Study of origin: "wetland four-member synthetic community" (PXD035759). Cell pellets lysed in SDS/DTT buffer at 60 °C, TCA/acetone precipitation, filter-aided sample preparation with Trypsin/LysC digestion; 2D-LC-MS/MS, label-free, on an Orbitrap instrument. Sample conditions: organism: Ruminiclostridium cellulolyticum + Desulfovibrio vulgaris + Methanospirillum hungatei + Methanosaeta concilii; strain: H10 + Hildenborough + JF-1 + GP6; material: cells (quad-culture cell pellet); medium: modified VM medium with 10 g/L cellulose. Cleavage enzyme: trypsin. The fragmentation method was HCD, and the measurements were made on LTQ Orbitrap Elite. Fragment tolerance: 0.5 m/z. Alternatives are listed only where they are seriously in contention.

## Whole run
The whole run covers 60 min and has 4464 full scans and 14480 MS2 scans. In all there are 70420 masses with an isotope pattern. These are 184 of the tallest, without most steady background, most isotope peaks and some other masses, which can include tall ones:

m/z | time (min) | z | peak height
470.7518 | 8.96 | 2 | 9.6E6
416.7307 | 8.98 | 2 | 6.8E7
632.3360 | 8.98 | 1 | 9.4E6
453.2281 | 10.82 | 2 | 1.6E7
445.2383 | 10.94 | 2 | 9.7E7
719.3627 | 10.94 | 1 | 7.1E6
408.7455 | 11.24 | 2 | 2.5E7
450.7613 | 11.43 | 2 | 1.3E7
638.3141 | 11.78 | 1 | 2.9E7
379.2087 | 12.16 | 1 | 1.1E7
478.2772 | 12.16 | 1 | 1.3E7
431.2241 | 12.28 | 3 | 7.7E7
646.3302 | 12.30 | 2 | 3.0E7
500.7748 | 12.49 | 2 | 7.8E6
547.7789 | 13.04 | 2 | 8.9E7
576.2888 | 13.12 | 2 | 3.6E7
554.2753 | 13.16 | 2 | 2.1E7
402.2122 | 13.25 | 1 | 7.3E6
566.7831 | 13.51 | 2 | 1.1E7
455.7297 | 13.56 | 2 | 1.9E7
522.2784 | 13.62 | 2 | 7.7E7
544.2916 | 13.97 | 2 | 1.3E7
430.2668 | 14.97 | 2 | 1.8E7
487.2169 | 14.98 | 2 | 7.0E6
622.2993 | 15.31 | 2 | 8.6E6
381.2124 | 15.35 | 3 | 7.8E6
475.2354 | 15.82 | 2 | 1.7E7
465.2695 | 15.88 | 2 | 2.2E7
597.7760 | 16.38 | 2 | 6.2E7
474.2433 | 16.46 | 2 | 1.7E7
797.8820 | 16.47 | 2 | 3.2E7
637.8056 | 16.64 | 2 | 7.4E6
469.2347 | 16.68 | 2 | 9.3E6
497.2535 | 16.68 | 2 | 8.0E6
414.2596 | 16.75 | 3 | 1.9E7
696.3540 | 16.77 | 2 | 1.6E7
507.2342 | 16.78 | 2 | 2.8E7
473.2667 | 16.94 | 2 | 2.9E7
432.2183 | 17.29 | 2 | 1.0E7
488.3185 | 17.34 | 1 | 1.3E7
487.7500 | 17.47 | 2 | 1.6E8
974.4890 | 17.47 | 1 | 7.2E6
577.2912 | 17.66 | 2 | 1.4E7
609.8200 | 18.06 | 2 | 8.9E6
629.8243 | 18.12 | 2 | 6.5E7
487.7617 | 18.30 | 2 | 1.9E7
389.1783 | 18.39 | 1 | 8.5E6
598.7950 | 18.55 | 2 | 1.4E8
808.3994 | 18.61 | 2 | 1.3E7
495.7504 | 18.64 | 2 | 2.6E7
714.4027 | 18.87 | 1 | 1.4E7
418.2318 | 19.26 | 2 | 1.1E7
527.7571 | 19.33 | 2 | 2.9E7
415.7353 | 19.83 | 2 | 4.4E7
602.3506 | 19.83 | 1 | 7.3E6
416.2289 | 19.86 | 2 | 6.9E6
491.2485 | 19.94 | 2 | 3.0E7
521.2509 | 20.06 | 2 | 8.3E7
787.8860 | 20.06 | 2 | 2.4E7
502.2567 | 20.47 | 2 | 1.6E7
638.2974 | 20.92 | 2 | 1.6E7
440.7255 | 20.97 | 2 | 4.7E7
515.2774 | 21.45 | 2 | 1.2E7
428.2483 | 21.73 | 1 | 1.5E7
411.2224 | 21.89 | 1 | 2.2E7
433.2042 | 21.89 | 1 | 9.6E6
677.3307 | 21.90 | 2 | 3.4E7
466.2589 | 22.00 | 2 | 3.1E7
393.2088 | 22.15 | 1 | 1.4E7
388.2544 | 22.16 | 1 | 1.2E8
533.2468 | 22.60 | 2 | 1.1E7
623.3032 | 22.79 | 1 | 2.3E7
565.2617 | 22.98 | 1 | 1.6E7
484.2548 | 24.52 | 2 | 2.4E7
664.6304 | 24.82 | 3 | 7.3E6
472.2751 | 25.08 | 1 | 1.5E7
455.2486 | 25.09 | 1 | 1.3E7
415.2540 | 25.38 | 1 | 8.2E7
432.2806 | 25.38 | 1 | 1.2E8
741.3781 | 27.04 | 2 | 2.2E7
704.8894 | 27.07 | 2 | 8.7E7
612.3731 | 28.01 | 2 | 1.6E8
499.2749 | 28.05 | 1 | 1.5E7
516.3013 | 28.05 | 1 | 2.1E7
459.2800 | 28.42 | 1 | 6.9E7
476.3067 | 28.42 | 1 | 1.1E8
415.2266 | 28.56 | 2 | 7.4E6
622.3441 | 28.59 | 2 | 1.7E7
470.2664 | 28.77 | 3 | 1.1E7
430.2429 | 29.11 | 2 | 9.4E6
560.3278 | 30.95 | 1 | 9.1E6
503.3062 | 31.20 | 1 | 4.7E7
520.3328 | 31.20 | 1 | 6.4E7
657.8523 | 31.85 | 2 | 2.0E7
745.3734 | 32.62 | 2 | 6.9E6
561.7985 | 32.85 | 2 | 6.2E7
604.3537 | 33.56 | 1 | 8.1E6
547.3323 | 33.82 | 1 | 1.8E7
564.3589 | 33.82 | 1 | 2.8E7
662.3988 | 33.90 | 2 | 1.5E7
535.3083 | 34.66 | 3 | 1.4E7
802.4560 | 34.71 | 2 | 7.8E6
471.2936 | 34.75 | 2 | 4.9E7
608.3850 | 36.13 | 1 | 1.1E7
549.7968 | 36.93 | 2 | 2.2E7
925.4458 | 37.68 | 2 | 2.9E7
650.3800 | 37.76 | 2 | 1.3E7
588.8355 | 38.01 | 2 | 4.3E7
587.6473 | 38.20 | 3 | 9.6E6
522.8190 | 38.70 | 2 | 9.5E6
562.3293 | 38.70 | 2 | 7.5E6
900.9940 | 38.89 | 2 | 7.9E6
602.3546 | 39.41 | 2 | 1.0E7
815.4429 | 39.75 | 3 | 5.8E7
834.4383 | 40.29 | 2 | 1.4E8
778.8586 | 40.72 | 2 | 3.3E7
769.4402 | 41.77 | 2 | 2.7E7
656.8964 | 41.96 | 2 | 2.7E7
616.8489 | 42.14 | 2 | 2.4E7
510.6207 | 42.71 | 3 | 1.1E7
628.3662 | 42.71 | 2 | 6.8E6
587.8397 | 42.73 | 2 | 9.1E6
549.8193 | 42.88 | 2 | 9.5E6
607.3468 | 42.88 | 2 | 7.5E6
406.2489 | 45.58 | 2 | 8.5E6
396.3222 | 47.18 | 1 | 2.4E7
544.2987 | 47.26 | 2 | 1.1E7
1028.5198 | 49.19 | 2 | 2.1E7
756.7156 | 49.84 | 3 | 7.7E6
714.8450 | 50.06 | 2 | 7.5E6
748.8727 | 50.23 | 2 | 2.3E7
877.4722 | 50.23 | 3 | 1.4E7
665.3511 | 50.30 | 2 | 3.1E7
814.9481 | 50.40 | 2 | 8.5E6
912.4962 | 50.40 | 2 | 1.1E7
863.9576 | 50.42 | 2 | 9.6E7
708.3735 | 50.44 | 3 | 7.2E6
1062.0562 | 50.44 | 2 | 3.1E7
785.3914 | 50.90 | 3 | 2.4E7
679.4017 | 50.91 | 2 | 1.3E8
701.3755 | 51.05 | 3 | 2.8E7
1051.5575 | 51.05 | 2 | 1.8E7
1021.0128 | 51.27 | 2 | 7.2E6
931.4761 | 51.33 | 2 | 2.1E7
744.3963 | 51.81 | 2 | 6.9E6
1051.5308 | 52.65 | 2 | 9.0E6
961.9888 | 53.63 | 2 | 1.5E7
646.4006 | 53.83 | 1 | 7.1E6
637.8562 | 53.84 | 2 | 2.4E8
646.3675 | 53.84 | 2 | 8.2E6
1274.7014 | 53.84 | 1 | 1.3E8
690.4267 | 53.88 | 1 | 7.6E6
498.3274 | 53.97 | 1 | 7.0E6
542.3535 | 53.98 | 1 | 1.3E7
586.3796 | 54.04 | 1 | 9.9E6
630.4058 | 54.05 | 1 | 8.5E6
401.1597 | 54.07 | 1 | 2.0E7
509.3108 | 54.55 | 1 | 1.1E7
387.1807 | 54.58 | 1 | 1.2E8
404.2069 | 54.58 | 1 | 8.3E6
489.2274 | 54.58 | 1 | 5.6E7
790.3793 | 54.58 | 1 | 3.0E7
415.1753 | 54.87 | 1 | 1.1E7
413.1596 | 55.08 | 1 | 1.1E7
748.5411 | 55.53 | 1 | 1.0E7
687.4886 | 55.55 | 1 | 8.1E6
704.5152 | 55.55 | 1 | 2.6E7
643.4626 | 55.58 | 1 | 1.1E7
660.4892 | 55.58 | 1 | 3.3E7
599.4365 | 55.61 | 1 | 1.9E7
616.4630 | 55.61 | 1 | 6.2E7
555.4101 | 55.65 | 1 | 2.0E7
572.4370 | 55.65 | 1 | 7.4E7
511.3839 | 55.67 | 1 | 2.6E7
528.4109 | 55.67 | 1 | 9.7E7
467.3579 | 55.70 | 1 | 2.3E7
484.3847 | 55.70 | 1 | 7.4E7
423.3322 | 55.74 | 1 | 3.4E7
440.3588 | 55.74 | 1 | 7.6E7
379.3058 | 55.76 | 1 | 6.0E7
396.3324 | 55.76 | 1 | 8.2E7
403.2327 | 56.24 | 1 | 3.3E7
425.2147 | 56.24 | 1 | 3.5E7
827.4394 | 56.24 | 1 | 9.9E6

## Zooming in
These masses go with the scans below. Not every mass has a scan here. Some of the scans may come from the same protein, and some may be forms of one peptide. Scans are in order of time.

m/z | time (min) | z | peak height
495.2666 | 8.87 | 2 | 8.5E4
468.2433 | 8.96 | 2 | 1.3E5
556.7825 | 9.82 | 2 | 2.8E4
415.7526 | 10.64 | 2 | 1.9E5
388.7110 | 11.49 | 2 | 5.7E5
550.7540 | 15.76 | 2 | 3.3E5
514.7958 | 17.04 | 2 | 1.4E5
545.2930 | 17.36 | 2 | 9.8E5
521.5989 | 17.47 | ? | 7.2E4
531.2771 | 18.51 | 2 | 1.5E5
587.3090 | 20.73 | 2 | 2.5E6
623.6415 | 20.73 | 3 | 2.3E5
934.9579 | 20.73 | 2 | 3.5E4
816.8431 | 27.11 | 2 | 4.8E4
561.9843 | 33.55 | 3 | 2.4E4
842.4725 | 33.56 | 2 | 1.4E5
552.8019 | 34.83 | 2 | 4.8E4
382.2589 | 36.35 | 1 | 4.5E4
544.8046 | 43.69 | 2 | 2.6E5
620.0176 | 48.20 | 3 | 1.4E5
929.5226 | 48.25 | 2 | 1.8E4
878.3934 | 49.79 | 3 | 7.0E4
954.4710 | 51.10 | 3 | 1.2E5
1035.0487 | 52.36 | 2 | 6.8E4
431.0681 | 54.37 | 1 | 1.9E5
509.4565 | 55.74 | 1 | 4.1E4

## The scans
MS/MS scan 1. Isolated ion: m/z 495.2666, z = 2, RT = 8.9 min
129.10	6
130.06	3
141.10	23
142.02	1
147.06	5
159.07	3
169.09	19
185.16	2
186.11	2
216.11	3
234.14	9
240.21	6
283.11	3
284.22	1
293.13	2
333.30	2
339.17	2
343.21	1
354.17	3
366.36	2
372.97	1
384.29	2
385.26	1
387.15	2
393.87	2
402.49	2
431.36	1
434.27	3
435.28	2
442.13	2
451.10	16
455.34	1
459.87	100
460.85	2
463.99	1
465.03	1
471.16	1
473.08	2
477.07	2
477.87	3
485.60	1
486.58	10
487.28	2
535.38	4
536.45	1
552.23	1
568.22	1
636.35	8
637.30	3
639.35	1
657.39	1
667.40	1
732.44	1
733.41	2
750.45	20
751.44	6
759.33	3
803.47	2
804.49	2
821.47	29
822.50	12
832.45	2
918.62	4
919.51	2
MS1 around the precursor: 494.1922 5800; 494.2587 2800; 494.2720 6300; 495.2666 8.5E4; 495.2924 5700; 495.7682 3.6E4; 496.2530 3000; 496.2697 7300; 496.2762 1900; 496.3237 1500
Top candidate: APANTTTVSK
Confidence: 0.99
Protein: Fibronectin, type III (Ccel_0276, B8I583)
Ion assignments: 147.06 = y1; 234.14 = y2; 333.30 = y3; 434.27 = y4; 535.38 = y5; 636.35 = y6; 750.45 = y7; 821.47 = y8; 918.62 = y9; 459.87 = y9(2+); 169.09 = b2; 240.21 = b3; 354.17 = b4; 129.10 = y1-H2O; 216.11 = y2-H2O; 804.49 = y8-NH3; 141.10 = a2; 486.58 = prec-H2O(2+); 536.45 = y5 isotope; 637.30 = y6 isotope; 751.44 = y7 isotope; 822.50 = y8 isotope; 919.51 = y9 isotope

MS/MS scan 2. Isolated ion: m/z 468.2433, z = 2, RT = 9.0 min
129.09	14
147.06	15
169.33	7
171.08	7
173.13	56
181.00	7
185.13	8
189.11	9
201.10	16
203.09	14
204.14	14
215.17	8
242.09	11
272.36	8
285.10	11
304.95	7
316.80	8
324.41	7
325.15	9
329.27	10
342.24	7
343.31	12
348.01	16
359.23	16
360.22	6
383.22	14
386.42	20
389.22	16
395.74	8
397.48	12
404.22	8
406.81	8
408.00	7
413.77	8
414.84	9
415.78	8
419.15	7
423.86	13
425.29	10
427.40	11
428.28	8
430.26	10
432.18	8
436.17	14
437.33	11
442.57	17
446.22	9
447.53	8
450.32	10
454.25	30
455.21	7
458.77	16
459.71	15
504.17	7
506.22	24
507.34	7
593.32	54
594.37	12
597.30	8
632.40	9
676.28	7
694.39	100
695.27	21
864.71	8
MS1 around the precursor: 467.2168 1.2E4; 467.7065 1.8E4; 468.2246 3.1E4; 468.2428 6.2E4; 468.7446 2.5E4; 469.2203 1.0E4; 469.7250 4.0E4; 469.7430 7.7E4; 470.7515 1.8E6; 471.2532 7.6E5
Top candidate: AGITSGTGSGK
Confidence: 0.99
Protein: S-layer domain protein (Ccel_1376, B8I1D2)
Ion assignments: 147.06 = y1; 204.14 = y2; 506.22 = y6; 593.32 = y7; 694.39 = y8; 404.22 = y9(2+); 129.09 = b2; 242.09 = b3; 343.31 = b4; 430.26 = b5; 432.18 = y5-NH3; 676.28 = y8-H2O; 325.15 = b4-H2O; 507.34 = y6 isotope; 594.37 = y7 isotope; 695.27 = y8 isotope

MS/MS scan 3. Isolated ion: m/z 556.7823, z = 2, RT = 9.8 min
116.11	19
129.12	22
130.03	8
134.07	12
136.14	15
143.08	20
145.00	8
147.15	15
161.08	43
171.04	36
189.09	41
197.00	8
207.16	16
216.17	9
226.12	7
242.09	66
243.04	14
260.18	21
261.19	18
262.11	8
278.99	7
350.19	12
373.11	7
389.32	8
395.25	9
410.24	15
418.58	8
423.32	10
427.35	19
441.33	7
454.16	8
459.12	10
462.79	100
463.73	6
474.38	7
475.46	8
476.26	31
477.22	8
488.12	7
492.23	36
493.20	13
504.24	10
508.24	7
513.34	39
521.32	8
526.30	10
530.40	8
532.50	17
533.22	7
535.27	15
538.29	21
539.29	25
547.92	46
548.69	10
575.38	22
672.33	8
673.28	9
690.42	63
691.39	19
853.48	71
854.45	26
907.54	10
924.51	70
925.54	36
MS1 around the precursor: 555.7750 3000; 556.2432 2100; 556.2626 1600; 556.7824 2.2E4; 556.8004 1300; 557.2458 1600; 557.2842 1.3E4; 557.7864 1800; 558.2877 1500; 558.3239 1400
Top candidate: STAYDVSKNK
Confidence: 0.99
Protein: Protein-export membrane protein SecF (secF, B8I6M7)
Ion assignments: 147.15 = y1; 261.19 = y2; 389.32 = y3; 476.26 = y4; 575.38 = y5; 690.42 = y6; 853.48 = y7; 427.35 = y7(2+); 924.51 = y8; 462.79 = y8(2+); 513.34 = y9(2+); 189.09 = b2; 260.18 = b3; 423.32 = b4; 538.29 = b5; 129.12 = y1-H2O; 171.04 = b2-H2O; 242.09 = b3-H2O; 521.32 = b5-NH3; 161.08 = a2; 395.25 = a4; 547.92 = prec-H2O(2+); 136.14 = imm. Y; 477.22 = y4 isotope; 691.39 = y6 isotope; 854.45 = y7 isotope; 925.54 = y8 isotope

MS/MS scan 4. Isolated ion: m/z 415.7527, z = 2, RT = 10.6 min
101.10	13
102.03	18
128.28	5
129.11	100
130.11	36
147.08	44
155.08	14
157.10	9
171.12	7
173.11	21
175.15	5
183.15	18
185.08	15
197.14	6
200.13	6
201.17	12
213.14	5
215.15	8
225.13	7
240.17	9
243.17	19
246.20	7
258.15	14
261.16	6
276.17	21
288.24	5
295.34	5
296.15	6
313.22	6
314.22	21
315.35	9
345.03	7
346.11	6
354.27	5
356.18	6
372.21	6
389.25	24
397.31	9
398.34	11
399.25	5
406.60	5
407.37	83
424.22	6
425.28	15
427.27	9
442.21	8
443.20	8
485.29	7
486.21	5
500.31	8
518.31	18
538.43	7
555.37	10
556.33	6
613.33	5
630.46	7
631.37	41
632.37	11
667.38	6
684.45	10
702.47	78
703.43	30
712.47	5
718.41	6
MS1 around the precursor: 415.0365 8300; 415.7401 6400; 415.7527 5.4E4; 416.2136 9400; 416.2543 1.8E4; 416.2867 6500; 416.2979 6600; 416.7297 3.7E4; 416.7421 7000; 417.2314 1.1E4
Top candidate: KAIELEK
Confidence: 0.99
Protein: Signal recognition particle protein (ffh, B8I7T1)
Ion assignments: 147.08 = y1; 276.17 = y2; 389.25 = y3; 518.31 = y4; 631.37 = y5; 702.47 = y6; 200.13 = b2; 313.22 = b3; 442.21 = b4; 555.37 = b5; 684.45 = b6; 129.11 = y1-H2O; 258.15 = y2-H2O; 372.21 = y3-NH3; 500.31 = y4-H2O; 613.33 = y5-H2O; 183.15 = b2-NH3; 295.34 = b3-H2O; 296.15 = b3-NH3; 424.22 = b4-H2O; 425.28 = b4-NH3; 538.43 = b5-NH3; 667.38 = b6-NH3; 101.10 = a1; 632.37 = y5 isotope; 703.43 = y6 isotope

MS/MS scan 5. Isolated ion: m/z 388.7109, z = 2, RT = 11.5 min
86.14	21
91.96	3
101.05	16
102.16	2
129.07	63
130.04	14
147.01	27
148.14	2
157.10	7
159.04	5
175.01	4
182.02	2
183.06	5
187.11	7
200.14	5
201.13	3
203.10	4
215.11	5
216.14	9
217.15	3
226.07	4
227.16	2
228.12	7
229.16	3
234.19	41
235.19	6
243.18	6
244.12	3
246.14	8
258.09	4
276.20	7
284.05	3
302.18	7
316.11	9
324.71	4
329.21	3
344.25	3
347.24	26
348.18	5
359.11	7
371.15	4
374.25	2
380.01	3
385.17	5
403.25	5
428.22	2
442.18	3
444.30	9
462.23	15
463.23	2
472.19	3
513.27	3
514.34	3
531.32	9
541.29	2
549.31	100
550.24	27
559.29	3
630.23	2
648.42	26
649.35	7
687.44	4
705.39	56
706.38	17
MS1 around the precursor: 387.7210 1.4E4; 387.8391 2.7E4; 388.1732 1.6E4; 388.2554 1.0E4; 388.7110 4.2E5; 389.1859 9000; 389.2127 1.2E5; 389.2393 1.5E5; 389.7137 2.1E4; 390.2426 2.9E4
Top candidate: AGVSDLSK
Confidence: 0.99
Protein: S-layer domain protein (Ccel_1376, B8I1D2)
Ion assignments: 147.01 = y1; 234.19 = y2; 347.24 = y3; 462.23 = y4; 549.31 = y5; 648.42 = y6; 705.39 = y7; 129.07 = b2; 228.12 = b3; 216.14 = y2-H2O; 329.21 = y3-H2O; 444.30 = y4-H2O; 531.32 = y5-H2O; 687.44 = y7-H2O; 101.05 = a2; 200.14 = a3; 86.14 = imm. L/I; 463.23 = y4 isotope; 550.24 = y5 isotope; 649.35 = y6 isotope; 706.38 = y7 isotope

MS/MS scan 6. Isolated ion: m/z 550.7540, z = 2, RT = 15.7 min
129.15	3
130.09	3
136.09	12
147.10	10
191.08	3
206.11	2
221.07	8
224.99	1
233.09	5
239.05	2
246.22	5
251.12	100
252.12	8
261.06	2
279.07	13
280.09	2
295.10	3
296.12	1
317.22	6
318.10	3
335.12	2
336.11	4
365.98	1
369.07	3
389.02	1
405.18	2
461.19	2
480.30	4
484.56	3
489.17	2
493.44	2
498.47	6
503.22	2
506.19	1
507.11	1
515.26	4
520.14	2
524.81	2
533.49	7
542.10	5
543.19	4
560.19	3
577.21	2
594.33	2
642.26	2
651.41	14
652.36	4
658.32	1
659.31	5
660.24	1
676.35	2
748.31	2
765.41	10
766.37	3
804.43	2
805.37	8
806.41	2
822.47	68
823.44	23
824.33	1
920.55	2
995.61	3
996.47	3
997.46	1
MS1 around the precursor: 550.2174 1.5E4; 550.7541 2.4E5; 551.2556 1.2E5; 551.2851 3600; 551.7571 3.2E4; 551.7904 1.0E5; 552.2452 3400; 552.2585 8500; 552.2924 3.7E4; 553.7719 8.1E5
Top candidate: DYGNGNYAVK
Confidence: 0.99
Protein: Fibronectin, type III (Ccel_0276, B8I583)
Ion assignments: 147.10 = y1; 246.22 = y2; 317.22 = y3; 480.30 = y4; 651.41 = y6; 765.41 = y7; 822.47 = y8; 279.07 = b2; 336.11 = b3; 129.15 = y1-H2O; 804.43 = y8-H2O; 805.37 = y8-NH3; 251.12 = a2; 136.09 = imm. Y; 652.36 = y6 isotope; 806.41 = y8-NH3 isotope; 823.44 = y8 isotope

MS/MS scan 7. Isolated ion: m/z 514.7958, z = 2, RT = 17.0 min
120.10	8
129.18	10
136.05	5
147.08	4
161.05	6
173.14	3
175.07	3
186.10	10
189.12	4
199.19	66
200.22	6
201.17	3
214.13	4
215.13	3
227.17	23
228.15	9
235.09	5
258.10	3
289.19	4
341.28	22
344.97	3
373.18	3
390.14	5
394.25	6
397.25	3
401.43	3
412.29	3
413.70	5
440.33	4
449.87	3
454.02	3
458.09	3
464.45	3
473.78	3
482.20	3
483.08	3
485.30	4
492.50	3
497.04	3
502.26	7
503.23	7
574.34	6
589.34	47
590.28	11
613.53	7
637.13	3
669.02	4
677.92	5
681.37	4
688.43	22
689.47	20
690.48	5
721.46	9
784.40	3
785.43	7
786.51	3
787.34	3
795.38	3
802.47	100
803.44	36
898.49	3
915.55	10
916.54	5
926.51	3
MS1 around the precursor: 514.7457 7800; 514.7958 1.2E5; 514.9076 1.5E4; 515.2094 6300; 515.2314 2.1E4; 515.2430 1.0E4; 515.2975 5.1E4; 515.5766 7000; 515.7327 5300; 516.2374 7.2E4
Top candidate: IINVSNVNR
Confidence: 0.99
Protein: Fibronectin, type III (Ccel_0276, B8I583)
Ion assignments: 175.07 = y1; 289.19 = y2; 502.26 = y4; 589.34 = y5; 688.43 = y6; 802.47 = y7; 915.55 = y8; 227.17 = b2; 341.28 = b3; 440.33 = b4; 485.30 = y4-NH3; 784.40 = y7-H2O; 785.43 = y7-NH3; 898.49 = y8-NH3; 199.19 = a2; 590.28 = y5 isotope; 786.51 = y7-NH3 isotope; 803.44 = y7 isotope; 916.54 = y8 isotope

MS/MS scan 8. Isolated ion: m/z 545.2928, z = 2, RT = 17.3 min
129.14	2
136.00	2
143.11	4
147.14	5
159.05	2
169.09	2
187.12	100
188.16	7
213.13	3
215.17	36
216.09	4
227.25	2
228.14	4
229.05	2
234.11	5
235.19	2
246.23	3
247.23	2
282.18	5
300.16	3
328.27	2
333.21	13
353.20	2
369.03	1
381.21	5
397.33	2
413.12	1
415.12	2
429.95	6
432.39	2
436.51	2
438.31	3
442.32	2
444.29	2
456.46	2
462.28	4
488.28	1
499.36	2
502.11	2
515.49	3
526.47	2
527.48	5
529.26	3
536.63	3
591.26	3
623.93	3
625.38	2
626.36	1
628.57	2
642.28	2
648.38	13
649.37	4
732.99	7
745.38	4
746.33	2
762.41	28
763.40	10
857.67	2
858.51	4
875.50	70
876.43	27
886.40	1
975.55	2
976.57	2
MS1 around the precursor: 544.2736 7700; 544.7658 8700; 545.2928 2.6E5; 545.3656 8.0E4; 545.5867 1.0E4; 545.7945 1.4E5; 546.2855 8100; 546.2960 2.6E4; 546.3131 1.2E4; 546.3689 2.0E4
Top candidate: TILNGEEVSK
Confidence: 0.99
Protein: S-layer domain protein (Ccel_1376, B8I1D2)
Ion assignments: 147.14 = y1; 234.11 = y2; 333.21 = y3; 462.28 = y4; 591.26 = y5; 648.38 = y6; 762.41 = y7; 875.50 = y8; 438.31 = y8(2+); 215.17 = b2; 328.27 = b3; 499.36 = b5; 745.38 = y7-NH3; 858.51 = y8-NH3; 187.12 = a2; 300.16 = a3; 649.37 = y6 isotope; 746.33 = y7-NH3 isotope; 763.40 = y7 isotope; 876.43 = y8 isotope

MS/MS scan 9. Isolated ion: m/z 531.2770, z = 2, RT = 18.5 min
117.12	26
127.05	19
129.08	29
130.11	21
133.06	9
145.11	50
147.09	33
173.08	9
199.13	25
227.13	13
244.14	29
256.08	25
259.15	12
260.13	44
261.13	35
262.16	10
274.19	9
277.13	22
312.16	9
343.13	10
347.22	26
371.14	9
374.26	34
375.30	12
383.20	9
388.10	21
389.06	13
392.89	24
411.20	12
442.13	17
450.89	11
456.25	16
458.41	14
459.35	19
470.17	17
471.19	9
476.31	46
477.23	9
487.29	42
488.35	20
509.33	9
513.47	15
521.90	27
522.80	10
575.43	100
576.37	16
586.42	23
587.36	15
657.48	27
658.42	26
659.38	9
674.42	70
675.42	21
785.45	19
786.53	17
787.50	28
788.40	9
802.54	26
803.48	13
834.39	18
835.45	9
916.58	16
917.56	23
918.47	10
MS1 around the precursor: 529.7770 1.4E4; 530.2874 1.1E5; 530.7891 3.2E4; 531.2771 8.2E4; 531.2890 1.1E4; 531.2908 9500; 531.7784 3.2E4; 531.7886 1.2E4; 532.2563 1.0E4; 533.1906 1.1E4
Top candidate: SGDQVVESLK
Confidence: 0.99
Protein: S-layer protein (MCON_2816, F4C0C8, Methanothrix soehngenii)
Ion assignments: 147.09 = y1; 347.22 = y3; 476.31 = y4; 575.43 = y5; 674.42 = y6; 802.54 = y7; 917.56 = y8; 145.11 = b2; 260.13 = b3; 388.10 = b4; 487.29 = b5; 586.42 = b6; 127.05 = b2-H2O; 371.14 = b4-NH3; 117.12 = a2; 785.45 = y7-NH3 or b8-NH3; 477.23 = y4 isotope; 576.37 = y5 isotope; 675.42 = y6 isotope; 803.48 = y7 isotope; 918.47 = y8 isotope

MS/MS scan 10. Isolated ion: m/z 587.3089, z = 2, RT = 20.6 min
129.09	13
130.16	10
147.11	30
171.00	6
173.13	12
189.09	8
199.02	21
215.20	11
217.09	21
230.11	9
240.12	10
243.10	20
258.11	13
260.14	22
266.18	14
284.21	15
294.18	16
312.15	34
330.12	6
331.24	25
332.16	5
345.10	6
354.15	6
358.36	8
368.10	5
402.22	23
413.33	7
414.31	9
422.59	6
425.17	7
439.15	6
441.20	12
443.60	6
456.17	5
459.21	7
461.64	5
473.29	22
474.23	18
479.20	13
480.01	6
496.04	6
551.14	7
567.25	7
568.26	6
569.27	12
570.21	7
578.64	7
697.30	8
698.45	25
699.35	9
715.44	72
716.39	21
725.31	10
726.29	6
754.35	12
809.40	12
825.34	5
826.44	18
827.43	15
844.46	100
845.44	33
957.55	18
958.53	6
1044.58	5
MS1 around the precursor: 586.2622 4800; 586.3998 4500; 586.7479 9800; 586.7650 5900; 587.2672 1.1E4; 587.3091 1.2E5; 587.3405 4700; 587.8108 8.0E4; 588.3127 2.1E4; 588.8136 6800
Top candidate: ESIEQNAAALK
Confidence: 0.99
Protein: S-layer domain protein (Ccel_1376, B8I1D2)
Ion assignments: 147.11 = y1; 260.14 = y2; 331.24 = y3; 402.22 = y4; 473.29 = y5; 294.18 = y6(2+); 715.44 = y7; 358.36 = y7(2+); 844.46 = y8; 957.55 = y9; 479.20 = y9(2+); 1044.58 = y10; 217.09 = b2; 330.12 = b3; 459.21 = b4; 129.09 = y1-H2O; 243.10 = y2-NH3; 199.02 = b2-H2O; 312.15 = b3-H2O; 441.20 = b4-H2O; 569.27 = b5-H2O; 754.35 = b7-H2O; 825.34 = b8-H2O; 189.09 = a2; 826.44 = y8-H2O or b8-NH3; 716.39 = y7 isotope; 845.44 = y8 isotope; 958.53 = y9 isotope

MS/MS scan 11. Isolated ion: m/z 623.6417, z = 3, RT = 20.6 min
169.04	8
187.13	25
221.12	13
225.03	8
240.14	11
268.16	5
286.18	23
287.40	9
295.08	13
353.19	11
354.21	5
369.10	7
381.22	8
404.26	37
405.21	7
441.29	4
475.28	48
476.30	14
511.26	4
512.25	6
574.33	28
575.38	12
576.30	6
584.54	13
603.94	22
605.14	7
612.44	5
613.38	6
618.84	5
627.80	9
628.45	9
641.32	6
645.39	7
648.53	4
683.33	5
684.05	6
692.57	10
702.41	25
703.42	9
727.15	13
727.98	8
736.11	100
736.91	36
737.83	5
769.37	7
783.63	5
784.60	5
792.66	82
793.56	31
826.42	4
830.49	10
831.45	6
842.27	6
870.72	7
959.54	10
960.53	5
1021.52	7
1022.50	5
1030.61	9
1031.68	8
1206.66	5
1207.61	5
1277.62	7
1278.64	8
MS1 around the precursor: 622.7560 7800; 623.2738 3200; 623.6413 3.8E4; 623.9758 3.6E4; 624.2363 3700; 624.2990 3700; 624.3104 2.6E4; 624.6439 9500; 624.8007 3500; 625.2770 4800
Top candidate: EGVISESHAEQGAVAGATR
Confidence: 0.99
Protein: Hut operon positive regulatory protein (Ccel_1731, B8I2T9)
Ion assignments: 404.26 = y4; 475.28 = y5; 574.33 = y6; 645.39 = y7; 830.49 = y9; 959.54 = y10; 1030.61 = y11; 627.80 = y13(2+); 692.57 = y14(2+); 736.11 = y15(2+); 792.66 = y16(2+); 870.72 = y18(2+); 187.13 = b2; 286.18 = b3; 648.53 = b13(2+); 618.84 = y13-H2O(2+); 683.33 = y14-H2O(2+); 169.04 = b2-H2O; 268.16 = b3-H2O; 381.22 = b4-H2O; 1021.52 = b10-H2O; 511.26 = b10-H2O(2+); 1206.66 = b12-H2O; 1207.61 = b12-NH3; 603.94 = b12-H2O(2+); 1277.62 = b13-H2O; 1278.64 = b13-NH3; 584.54 = y12(2+) or b11(2+); 702.41 = y8 or b7; 405.21 = y4 isotope; 476.30 = y5 isotope; 575.38 = y6 isotope; 831.45 = y9 isotope; 960.53 = y10 isotope; 1022.50 = b10-H2O isotope

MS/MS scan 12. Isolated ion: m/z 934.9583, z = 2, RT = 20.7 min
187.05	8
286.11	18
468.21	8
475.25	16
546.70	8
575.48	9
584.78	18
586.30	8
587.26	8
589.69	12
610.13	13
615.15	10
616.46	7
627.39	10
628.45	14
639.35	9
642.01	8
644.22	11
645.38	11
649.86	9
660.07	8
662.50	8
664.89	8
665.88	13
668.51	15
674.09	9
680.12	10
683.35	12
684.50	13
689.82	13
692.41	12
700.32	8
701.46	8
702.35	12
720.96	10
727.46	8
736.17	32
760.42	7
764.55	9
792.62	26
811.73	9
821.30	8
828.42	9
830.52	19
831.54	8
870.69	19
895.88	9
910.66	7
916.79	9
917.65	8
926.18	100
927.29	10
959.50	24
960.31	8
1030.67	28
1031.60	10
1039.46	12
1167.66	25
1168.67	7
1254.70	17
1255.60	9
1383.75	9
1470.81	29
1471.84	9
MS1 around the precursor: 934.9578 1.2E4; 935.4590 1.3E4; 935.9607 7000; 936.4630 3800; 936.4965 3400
The same neutral mass as scan 11, at another charge and at about the same time. The peaks in common include that scan's y7, y9, y10, y11, y14(2+), y15(2+), y16(2+) and y18(2+).
Top candidate: EGVISESHAEQGAVAGATR
Confidence: 0.99
Protein: Hut operon positive regulatory protein (Ccel_1731, B8I2T9)
Ion assignments: 475.25 = y5; 645.38 = y7; 830.52 = y9; 959.50 = y10; 1030.67 = y11; 1254.70 = y13; 1383.75 = y14; 692.41 = y14(2+); 1470.81 = y15; 736.17 = y15(2+); 792.62 = y16(2+); 870.69 = y18(2+); 187.05 = b2; 286.11 = b3; 615.15 = b6; 910.66 = b9; 1039.46 = b10; 627.39 = y7-H2O; 468.21 = b5-H2O; 821.30 = b8-H2O; 587.26 = a6; 684.50 = b7-H2O or y8-H2O; 702.35 = b7 or y8; 1167.66 = y12 or b11; 926.18 = prec-H2O(2+); 831.54 = y9 isotope; 960.31 = y10 isotope; 1031.60 = y11 isotope; 1255.60 = y13 isotope; 1471.84 = y15 isotope

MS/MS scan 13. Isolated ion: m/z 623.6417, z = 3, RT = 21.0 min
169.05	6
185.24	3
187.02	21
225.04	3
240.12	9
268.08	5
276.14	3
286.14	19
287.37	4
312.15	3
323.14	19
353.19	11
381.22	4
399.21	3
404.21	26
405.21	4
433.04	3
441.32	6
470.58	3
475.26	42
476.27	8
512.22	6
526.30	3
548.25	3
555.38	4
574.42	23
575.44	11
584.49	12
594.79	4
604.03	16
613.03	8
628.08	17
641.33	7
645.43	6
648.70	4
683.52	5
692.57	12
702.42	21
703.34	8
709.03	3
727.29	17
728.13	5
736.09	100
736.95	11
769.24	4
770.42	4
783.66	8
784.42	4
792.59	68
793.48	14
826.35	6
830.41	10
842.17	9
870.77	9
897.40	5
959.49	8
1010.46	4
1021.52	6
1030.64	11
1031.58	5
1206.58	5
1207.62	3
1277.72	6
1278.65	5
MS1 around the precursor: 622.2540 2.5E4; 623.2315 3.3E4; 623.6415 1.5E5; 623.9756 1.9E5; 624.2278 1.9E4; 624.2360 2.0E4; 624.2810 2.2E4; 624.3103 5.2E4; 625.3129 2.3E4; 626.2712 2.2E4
The same precursor as scan 11 and at about the same time. Recurring here: that scan's y9, y10, y11, y13(2+), y14(2+), y15(2+), y16(2+) and y18(2+).
Top candidate: EGVISESHAEQGAVAGATR
Confidence: 0.99
Protein: Hut operon positive regulatory protein (Ccel_1731, B8I2T9)
Ion assignments: 276.14 = y2; 404.21 = y4; 475.26 = y5; 574.42 = y6; 645.43 = y7; 323.14 = y7(2+); 702.42 = y8; 830.41 = y9; 959.49 = y10; 1030.64 = y11; 628.08 = y13(2+); 692.57 = y14(2+); 736.09 = y15(2+); 792.59 = y16(2+); 842.17 = y17(2+); 870.77 = y18(2+); 187.02 = b2; 286.14 = b3; 399.21 = b4; 613.03 = b12(2+); 169.05 = b2-H2O; 268.08 = b3-H2O; 381.22 = b4-H2O; 1021.52 = b10-H2O; 1206.58 = b12-H2O; 604.03 = b12-H2O(2+); 584.49 = y12(2+) or b11(2+); 405.21 = y4 isotope; 476.27 = y5 isotope; 575.44 = y6 isotope; 703.34 = y8 isotope; 1031.58 = y11 isotope; 1207.62 = b12-H2O isotope

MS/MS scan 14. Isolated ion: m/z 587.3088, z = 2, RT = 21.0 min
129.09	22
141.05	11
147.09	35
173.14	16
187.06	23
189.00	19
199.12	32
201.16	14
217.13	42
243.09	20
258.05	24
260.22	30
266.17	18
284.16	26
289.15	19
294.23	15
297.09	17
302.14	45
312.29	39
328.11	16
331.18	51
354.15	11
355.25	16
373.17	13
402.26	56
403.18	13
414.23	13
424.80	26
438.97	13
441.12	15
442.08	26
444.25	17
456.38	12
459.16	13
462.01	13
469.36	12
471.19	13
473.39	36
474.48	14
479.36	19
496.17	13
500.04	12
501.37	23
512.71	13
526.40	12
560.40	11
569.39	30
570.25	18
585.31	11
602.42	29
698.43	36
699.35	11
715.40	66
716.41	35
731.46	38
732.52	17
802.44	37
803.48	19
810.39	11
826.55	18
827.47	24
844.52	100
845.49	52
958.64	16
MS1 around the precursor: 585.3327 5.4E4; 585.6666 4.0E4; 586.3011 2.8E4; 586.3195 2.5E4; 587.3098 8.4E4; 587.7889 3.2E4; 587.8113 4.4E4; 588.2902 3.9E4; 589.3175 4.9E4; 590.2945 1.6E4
The same precursor as scan 10 and at about the same time. Shared peaks include that scan's y2, y3, y4, y5, y6(2+), y7, y8 and y9(2+).
Top candidate: ESIEQNAAALK
Confidence: 0.99
Protein: S-layer domain protein (Ccel_1376, B8I1D2)
Ion assignments: 147.09 = y1; 260.22 = y2; 331.18 = y3; 402.26 = y4; 473.39 = y5; 294.23 = y6(2+); 715.40 = y7; 844.52 = y8; 479.36 = y9(2+); 217.13 = b2; 459.16 = b4; 129.09 = y1-H2O; 698.43 = y7-NH3; 827.47 = y8-NH3; 199.12 = b2-H2O; 441.12 = b4-H2O; 189.00 = a2; 302.14 = a3; 403.18 = y4 isotope; 474.48 = y5 isotope; 699.35 = y7-NH3 isotope; 716.41 = y7 isotope; 845.49 = y8 isotope

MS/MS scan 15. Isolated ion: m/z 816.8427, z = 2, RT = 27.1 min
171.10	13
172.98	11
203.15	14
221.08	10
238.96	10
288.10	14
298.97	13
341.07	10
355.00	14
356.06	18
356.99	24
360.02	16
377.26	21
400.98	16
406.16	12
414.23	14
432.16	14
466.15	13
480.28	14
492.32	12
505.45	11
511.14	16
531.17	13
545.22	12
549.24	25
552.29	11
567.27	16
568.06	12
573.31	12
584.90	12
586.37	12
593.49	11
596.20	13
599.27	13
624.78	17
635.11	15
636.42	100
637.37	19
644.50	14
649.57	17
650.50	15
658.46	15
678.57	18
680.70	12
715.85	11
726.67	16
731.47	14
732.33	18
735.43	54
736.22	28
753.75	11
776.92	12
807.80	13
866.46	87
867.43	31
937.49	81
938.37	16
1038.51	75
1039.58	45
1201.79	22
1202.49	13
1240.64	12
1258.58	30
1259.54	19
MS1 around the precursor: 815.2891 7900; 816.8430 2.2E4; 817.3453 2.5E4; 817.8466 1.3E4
Top candidate: DDGSGYTAMVSGDTTR
Confidence: 0.99
Protein: Fibronectin, type III (Ccel_0276, B8I583)
Ion assignments: 377.26 = y3; 492.32 = y4; 549.24 = y5; 636.42 = y6; 735.43 = y7; 866.46 = y8; 937.49 = y9; 1038.51 = y10; 1258.58 = y12; 288.10 = b3; 432.16 = b5; 1240.64 = y12-H2O; 414.23 = b5-H2O; 203.15 = a2; 567.27 = a6; 807.80 = prec-H2O(2+); 637.37 = y6 isotope; 867.43 = y8 isotope; 938.37 = y9 isotope; 1039.58 = y10 isotope; 1259.54 = y12 isotope

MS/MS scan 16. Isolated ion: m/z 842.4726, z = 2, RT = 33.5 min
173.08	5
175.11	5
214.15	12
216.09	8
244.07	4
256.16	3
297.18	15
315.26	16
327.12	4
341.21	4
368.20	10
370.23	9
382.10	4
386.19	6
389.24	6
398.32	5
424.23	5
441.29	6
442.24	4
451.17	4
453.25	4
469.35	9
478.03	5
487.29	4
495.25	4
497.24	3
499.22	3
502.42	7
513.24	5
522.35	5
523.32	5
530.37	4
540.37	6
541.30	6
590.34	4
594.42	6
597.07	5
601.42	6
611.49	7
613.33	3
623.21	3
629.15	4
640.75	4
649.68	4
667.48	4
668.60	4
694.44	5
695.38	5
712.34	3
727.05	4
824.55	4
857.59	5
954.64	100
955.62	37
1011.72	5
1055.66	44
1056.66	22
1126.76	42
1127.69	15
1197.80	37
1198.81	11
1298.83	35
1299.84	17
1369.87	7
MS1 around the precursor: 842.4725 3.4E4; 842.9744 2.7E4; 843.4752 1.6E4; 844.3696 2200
Top candidate: VNTATAATPANAVITLR
Confidence: 0.99
Protein: Fibronectin, type III (Ccel_0276, B8I583)
Ion assignments: 175.11 = y1; 389.24 = y3; 502.42 = y4; 857.59 = y8; 954.64 = y9; 478.03 = y9(2+); 1055.66 = y10; 1126.76 = y11; 1197.80 = y12; 1298.83 = y13; 1369.87 = y14; 214.15 = b2; 315.26 = b3; 386.19 = b4; 487.29 = b5; 297.18 = b3-H2O; 368.20 = b4-H2O; 469.35 = b5-H2O; 540.37 = b6-H2O; 541.30 = b6-NH3; 611.49 = b7-H2O; 712.34 = b8-H2O; 530.37 = a6; 955.62 = y9 isotope; 1056.66 = y10 isotope; 1127.69 = y11 isotope; 1198.81 = y12 isotope; 1299.84 = y13 isotope

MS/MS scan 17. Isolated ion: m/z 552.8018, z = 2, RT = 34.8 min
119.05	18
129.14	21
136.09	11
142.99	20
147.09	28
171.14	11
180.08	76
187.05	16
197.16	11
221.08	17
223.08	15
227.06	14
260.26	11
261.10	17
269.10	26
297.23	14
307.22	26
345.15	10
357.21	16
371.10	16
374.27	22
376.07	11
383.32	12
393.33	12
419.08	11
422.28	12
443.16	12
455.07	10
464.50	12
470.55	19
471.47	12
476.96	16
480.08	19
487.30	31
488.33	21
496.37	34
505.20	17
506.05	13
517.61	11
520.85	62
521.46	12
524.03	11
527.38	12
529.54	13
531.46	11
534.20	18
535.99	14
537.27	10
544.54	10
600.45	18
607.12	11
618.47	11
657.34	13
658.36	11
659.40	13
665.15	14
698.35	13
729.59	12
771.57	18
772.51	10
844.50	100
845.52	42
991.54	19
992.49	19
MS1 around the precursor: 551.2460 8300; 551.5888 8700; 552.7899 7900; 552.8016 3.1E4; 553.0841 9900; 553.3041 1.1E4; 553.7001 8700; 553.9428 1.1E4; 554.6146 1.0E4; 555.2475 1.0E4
Top candidate: LM[Oxidation]DELLNIK
Confidence: 0.99
Protein: Signal recognition particle protein (ffh, B8I7T1)
Ion assignments: 147.09 = y1; 260.26 = y2; 374.27 = y3; 487.30 = y4; 600.45 = y5; 729.59 = y6; 844.50 = y7; 991.54 = y8; 496.37 = y8(2+); 261.10 = b2; 376.07 = b3; 505.20 = b4; 129.14 = y1-H2O; 357.21 = y3-NH3

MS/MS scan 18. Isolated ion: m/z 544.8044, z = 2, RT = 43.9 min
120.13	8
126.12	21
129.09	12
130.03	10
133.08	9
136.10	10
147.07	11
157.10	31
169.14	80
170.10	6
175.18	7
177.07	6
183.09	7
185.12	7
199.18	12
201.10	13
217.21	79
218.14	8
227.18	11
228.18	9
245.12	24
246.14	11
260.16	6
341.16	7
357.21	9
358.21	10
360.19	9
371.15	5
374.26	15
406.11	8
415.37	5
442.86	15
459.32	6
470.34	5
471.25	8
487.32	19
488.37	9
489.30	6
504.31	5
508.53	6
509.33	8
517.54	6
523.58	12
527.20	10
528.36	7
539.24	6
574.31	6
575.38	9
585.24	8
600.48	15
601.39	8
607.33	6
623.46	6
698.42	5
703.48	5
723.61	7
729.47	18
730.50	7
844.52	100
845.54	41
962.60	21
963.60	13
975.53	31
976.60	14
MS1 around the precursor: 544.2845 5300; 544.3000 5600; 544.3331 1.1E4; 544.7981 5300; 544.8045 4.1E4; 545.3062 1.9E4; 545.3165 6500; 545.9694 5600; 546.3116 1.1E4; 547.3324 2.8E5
Against scan 17, this peptide measures about 15.99 Da lighter. Shared peaks include scan 17's y1, y2, y3, y4, y5, y6 and y7. Shifted by that mass: that scan's b2 to 245.12, b3 to 360.19, y8 to 975.53.
Top candidate: LMDELLNIK
Confidence: 0.99
Protein: Signal recognition particle protein (ffh, B8I7T1)
Ion assignments: 147.07 = y1; 260.16 = y2; 374.26 = y3; 487.32 = y4; 600.48 = y5; 729.47 = y6; 844.52 = y7; 975.53 = y8; 245.12 = b2; 360.19 = b3; 129.09 = y1-H2O; 357.21 = y3-NH3; 470.34 = y4-NH3; 227.18 = b2-H2O; 471.25 = b4-H2O; 585.24 = b5-NH3; 217.21 = a2; 574.31 = a5; 601.39 = y5 isotope; 730.50 = y6 isotope; 845.54 = y7 isotope; 976.60 = y8 isotope

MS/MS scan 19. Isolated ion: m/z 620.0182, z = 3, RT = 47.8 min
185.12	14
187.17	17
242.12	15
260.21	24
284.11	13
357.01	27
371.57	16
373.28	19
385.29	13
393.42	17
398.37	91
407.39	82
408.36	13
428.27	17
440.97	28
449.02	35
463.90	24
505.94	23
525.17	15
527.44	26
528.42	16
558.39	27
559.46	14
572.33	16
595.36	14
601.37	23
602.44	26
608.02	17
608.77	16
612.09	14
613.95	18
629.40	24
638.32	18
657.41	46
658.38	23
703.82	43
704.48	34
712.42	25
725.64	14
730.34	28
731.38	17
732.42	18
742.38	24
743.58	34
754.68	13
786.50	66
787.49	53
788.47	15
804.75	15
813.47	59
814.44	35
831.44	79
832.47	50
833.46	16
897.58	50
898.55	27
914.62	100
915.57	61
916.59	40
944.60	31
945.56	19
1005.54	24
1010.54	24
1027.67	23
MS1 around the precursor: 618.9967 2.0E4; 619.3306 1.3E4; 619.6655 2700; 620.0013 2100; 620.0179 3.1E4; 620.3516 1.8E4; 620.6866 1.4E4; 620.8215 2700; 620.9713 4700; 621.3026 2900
Top candidate: RISAGSGTTIQEVNALLK
Confidence: 0.99
Protein: Signal recognition particle protein (ffh, B8I7T1)
Ion assignments: 260.21 = y2; 373.28 = y3; 187.17 = y3(2+); 558.39 = y5; 657.41 = y6; 786.50 = y7; 914.62 = y8; 1027.67 = y9; 428.27 = b4; 572.33 = b6; 629.40 = b7; 730.34 = b8; 831.44 = b9; 944.60 = b10; 743.58 = b15(2+); 712.42 = b8-H2O; 407.39 = b9-H2O(2+); 463.90 = b10-H2O(2+); 242.12 = a2 or y2-H2O; 601.37 = b12(2+) or a7; 658.38 = y6 isotope; 832.47 = b9 isotope; 915.57 = y8 isotope; 945.56 = b10 isotope

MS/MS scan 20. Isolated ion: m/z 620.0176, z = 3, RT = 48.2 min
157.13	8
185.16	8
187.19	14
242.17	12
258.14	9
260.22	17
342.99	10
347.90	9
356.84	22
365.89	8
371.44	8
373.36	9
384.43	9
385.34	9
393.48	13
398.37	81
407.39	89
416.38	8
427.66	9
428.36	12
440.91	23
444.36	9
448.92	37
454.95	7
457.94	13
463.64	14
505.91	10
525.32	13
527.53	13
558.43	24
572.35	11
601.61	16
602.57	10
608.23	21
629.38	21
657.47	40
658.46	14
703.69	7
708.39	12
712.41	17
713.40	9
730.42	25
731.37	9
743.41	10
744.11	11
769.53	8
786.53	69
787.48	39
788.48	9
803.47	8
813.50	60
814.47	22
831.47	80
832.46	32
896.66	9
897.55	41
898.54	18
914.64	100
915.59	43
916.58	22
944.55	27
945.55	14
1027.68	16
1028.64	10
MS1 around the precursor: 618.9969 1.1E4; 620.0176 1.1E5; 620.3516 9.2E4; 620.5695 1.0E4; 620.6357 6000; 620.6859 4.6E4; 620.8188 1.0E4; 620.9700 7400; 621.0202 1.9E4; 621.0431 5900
Same precursor as scan 19 and at about the same time. Recurring here: scan 19's y2, y3, y3(2+), y5, y6, y7, y8 and y9.
Top candidate: RISAGSGTTIQEVNALLK
Confidence: 0.99
Protein: Signal recognition particle protein (ffh, B8I7T1)
Ion assignments: 260.22 = y2; 373.36 = y3; 187.19 = y3(2+); 444.36 = y4; 558.43 = y5; 657.47 = y6; 786.53 = y7; 914.64 = y8; 457.94 = y8(2+); 1027.68 = y9; 428.36 = b4; 572.35 = b6; 629.38 = b7; 730.42 = b8; 365.89 = b8(2+); 831.47 = b9; 416.38 = b9(2+); 944.55 = b10; 601.61 = b12(2+); 743.41 = b15(2+); 769.53 = y7-NH3; 897.55 = y8-NH3; 712.41 = b8-H2O; 813.50 = b9-H2O; 407.39 = b9-H2O(2+); 242.17 = a2 or y2-H2O; 658.46 = y6 isotope; 731.37 = b8 isotope; 787.48 = y7 isotope; 814.47 = b9-H2O isotope; 832.46 = b9 isotope; 898.54 = y8-NH3 isotope; 915.59 = y8 isotope; 945.55 = b10 isotope; 1028.64 = y9 isotope

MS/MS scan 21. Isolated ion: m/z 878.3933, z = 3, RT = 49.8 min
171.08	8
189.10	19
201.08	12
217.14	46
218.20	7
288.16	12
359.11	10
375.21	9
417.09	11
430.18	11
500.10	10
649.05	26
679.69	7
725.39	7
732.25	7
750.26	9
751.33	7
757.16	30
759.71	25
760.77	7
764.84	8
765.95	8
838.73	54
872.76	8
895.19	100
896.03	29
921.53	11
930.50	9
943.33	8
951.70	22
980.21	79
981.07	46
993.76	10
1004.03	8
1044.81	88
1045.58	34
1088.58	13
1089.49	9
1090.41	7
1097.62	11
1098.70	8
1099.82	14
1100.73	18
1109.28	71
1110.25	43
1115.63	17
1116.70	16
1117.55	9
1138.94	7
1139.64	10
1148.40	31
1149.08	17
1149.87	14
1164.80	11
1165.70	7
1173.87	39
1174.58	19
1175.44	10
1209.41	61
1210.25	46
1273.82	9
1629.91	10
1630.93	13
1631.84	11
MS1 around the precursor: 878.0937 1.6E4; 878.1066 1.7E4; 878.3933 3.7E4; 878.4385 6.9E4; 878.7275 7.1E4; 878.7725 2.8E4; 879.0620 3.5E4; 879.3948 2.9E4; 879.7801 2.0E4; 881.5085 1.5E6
Top candidate: SEAEEEGILYTDFESDRNEMLR
Confidence: 0.99
Protein: S-layer domain protein (Ccel_1376, B8I1D2)
Ion assignments: 649.05 = y10(2+); 757.16 = y12(2+); 838.73 = y13(2+); 895.19 = y14(2+); 951.70 = y15(2+); 980.21 = y16(2+); 1044.81 = y17(2+); 1109.28 = y18(2+); 1209.41 = y20(2+); 1273.82 = y21(2+); 217.14 = b2; 417.09 = b4; 732.25 = b7; 189.10 = a2; 930.50 = a9; 288.16 = y2 or b3; 1173.87 = y19(2+) or b20(2+); 872.76 = prec-H2O(3+)

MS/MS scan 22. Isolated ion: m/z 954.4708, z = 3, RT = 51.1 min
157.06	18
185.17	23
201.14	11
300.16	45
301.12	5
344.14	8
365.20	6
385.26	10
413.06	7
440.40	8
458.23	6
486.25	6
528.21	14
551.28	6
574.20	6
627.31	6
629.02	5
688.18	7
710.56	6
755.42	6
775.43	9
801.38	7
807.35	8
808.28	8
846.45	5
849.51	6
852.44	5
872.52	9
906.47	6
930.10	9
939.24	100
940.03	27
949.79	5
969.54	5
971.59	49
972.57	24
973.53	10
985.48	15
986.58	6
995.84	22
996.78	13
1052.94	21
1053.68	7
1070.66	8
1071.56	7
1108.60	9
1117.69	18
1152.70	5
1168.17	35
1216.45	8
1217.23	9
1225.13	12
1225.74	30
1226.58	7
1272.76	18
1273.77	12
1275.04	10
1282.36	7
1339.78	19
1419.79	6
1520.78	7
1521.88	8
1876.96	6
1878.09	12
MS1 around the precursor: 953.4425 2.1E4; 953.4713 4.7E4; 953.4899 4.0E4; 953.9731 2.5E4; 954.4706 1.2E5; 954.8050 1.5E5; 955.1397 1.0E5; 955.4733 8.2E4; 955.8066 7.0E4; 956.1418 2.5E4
Top candidate: ALDIDTENLPSTATFSDVPVSHWAFK
Confidence: 0.99
Protein: S-layer domain protein (Ccel_1376, B8I1D2)
Ion assignments: 365.20 = y3; 551.28 = y4; 775.43 = y6; 971.59 = y8; 486.25 = y8(2+); 1070.66 = y9; 1272.76 = y11; 1419.79 = y12; 710.56 = y12(2+); 1520.78 = y13; 1876.96 = y17; 939.24 = y17(2+); 995.84 = y18(2+); 1052.94 = y19(2+); 1225.13 = y22(2+); 185.17 = b2; 300.16 = b3; 528.21 = b5; 872.52 = b8; 985.48 = b9; 930.10 = y17-H2O(2+); 1152.70 = b11-NH3; 157.06 = a2; 385.26 = a4; 972.57 = y8 isotope; 1273.77 = y11 isotope; 1521.88 = y13 isotope

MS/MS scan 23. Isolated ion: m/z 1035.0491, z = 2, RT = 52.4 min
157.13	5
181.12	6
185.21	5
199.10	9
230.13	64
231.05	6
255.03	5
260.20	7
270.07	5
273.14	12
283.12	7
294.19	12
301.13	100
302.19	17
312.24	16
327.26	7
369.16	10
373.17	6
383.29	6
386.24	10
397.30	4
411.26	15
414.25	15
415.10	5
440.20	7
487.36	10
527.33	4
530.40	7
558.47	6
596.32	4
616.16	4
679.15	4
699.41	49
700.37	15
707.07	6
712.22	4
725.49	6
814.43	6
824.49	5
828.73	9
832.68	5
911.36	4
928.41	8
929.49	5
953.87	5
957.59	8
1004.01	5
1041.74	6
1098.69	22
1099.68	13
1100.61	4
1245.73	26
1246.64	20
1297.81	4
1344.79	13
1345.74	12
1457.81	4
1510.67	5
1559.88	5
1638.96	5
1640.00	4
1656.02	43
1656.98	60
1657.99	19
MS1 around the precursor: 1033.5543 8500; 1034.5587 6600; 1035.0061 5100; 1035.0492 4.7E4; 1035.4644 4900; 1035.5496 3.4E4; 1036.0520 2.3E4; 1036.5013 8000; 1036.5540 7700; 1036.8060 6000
Top candidate: DNAIPTLVFGLNDPDNIIK
Confidence: 0.99
Protein: Uridylate kinase (pyrH, B8I6D4)
Ion assignments: 260.20 = y2; 487.36 = y4; 699.41 = y6; 814.43 = y7; 928.41 = y8; 1041.74 = y9; 1098.69 = y10; 1245.73 = y11; 1344.79 = y12; 1457.81 = y13; 1656.02 = y15; 828.73 = y15(2+); 230.13 = b2; 301.13 = b3; 414.25 = b4; 725.49 = b7; 824.49 = b8; 1638.96 = y15-NH3; 283.12 = b3-H2O; 397.30 = b4-NH3; 273.14 = a3; 386.24 = a4; 415.10 = b4 isotope; 700.37 = y6 isotope; 929.49 = y8 isotope; 1099.68 = y10 isotope; 1246.64 = y11 isotope; 1345.74 = y12 isotope; 1640.00 = y15-NH3 isotope

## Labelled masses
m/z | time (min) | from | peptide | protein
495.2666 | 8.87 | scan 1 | APANTTTVSK | Fibronectin, type III (B8I583)
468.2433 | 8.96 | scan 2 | AGITSGTGSGK | S-layer domain protein (B8I1D2)
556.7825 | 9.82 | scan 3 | STAYDVSKNK | secF
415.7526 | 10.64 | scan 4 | KAIELEK | ffh
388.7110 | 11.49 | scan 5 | AGVSDLSK | S-layer domain protein (B8I1D2)
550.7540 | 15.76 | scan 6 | DYGNGNYAVK | Fibronectin, type III (B8I583)
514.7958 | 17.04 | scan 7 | IINVSNVNR | Fibronectin, type III (B8I583)
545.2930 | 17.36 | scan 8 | TILNGEEVSK | S-layer domain protein (B8I1D2)
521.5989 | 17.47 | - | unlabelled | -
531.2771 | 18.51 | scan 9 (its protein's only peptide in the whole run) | SGDQVVESLK | S-layer protein (F4C0C8) (rests on one peptide)
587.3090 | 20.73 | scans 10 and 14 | ESIEQNAAALK | S-layer domain protein (B8I1D2)
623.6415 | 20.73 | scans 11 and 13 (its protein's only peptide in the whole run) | EGVISESHAEQGAVAGATR | Hut operon positive regulatory protein (B8I2T9) (rests on one peptide)
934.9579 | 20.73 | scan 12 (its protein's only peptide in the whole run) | EGVISESHAEQGAVAGATR | Hut operon positive regulatory protein (B8I2T9) (rests on one peptide)
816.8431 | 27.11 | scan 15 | DDGSGYTAMVSGDTTR | Fibronectin, type III (B8I583)
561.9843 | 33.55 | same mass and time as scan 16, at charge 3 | VNTATAATPANAVITLR | Fibronectin, type III (B8I583)
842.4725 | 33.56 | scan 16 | VNTATAATPANAVITLR | Fibronectin, type III (B8I583)
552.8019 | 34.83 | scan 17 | LM[Oxidation]DELLNIK | ffh
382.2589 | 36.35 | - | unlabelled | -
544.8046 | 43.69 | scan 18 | LMDELLNIK | ffh
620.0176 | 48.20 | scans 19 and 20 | RISAGSGTTIQEVNALLK | ffh
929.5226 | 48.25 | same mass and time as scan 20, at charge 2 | RISAGSGTTIQEVNALLK | ffh
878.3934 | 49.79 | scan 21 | SEAEEEGILYTDFESDRNEMLR | S-layer domain protein (B8I1D2)
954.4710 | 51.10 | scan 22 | ALDIDTENLPSTATFSDVPVSHWAFK | S-layer domain protein (B8I1D2)
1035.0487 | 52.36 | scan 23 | DNAIPTLVFGLNDPDNIIK | pyrH
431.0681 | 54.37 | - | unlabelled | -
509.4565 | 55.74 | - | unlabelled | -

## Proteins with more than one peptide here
- Scans 1, 6, 7, 15 and 16: 5 peptides of Fibronectin, type III (Ccel_0276, B8I583). These scans cover residues 208-223, 502-511, 626-642, 1294-1303 and 1536-1544 of its 1630 residues.
- Scans 2, 5, 8, 10, 14, 21 and 22: 6 peptides of S-layer domain protein (Ccel_1376, B8I1D2). These scans cover residues 32-39, 83-108, 116-126, 219-229, 459-480 and 496-505 of its 594 residues.
- Scans 4, 17, 18, 19 and 20: 3 peptides of Signal recognition particle protein (ffh, B8I7T1). These scans cover residues 202-210, 316-322 and 400-417 of its 448 residues.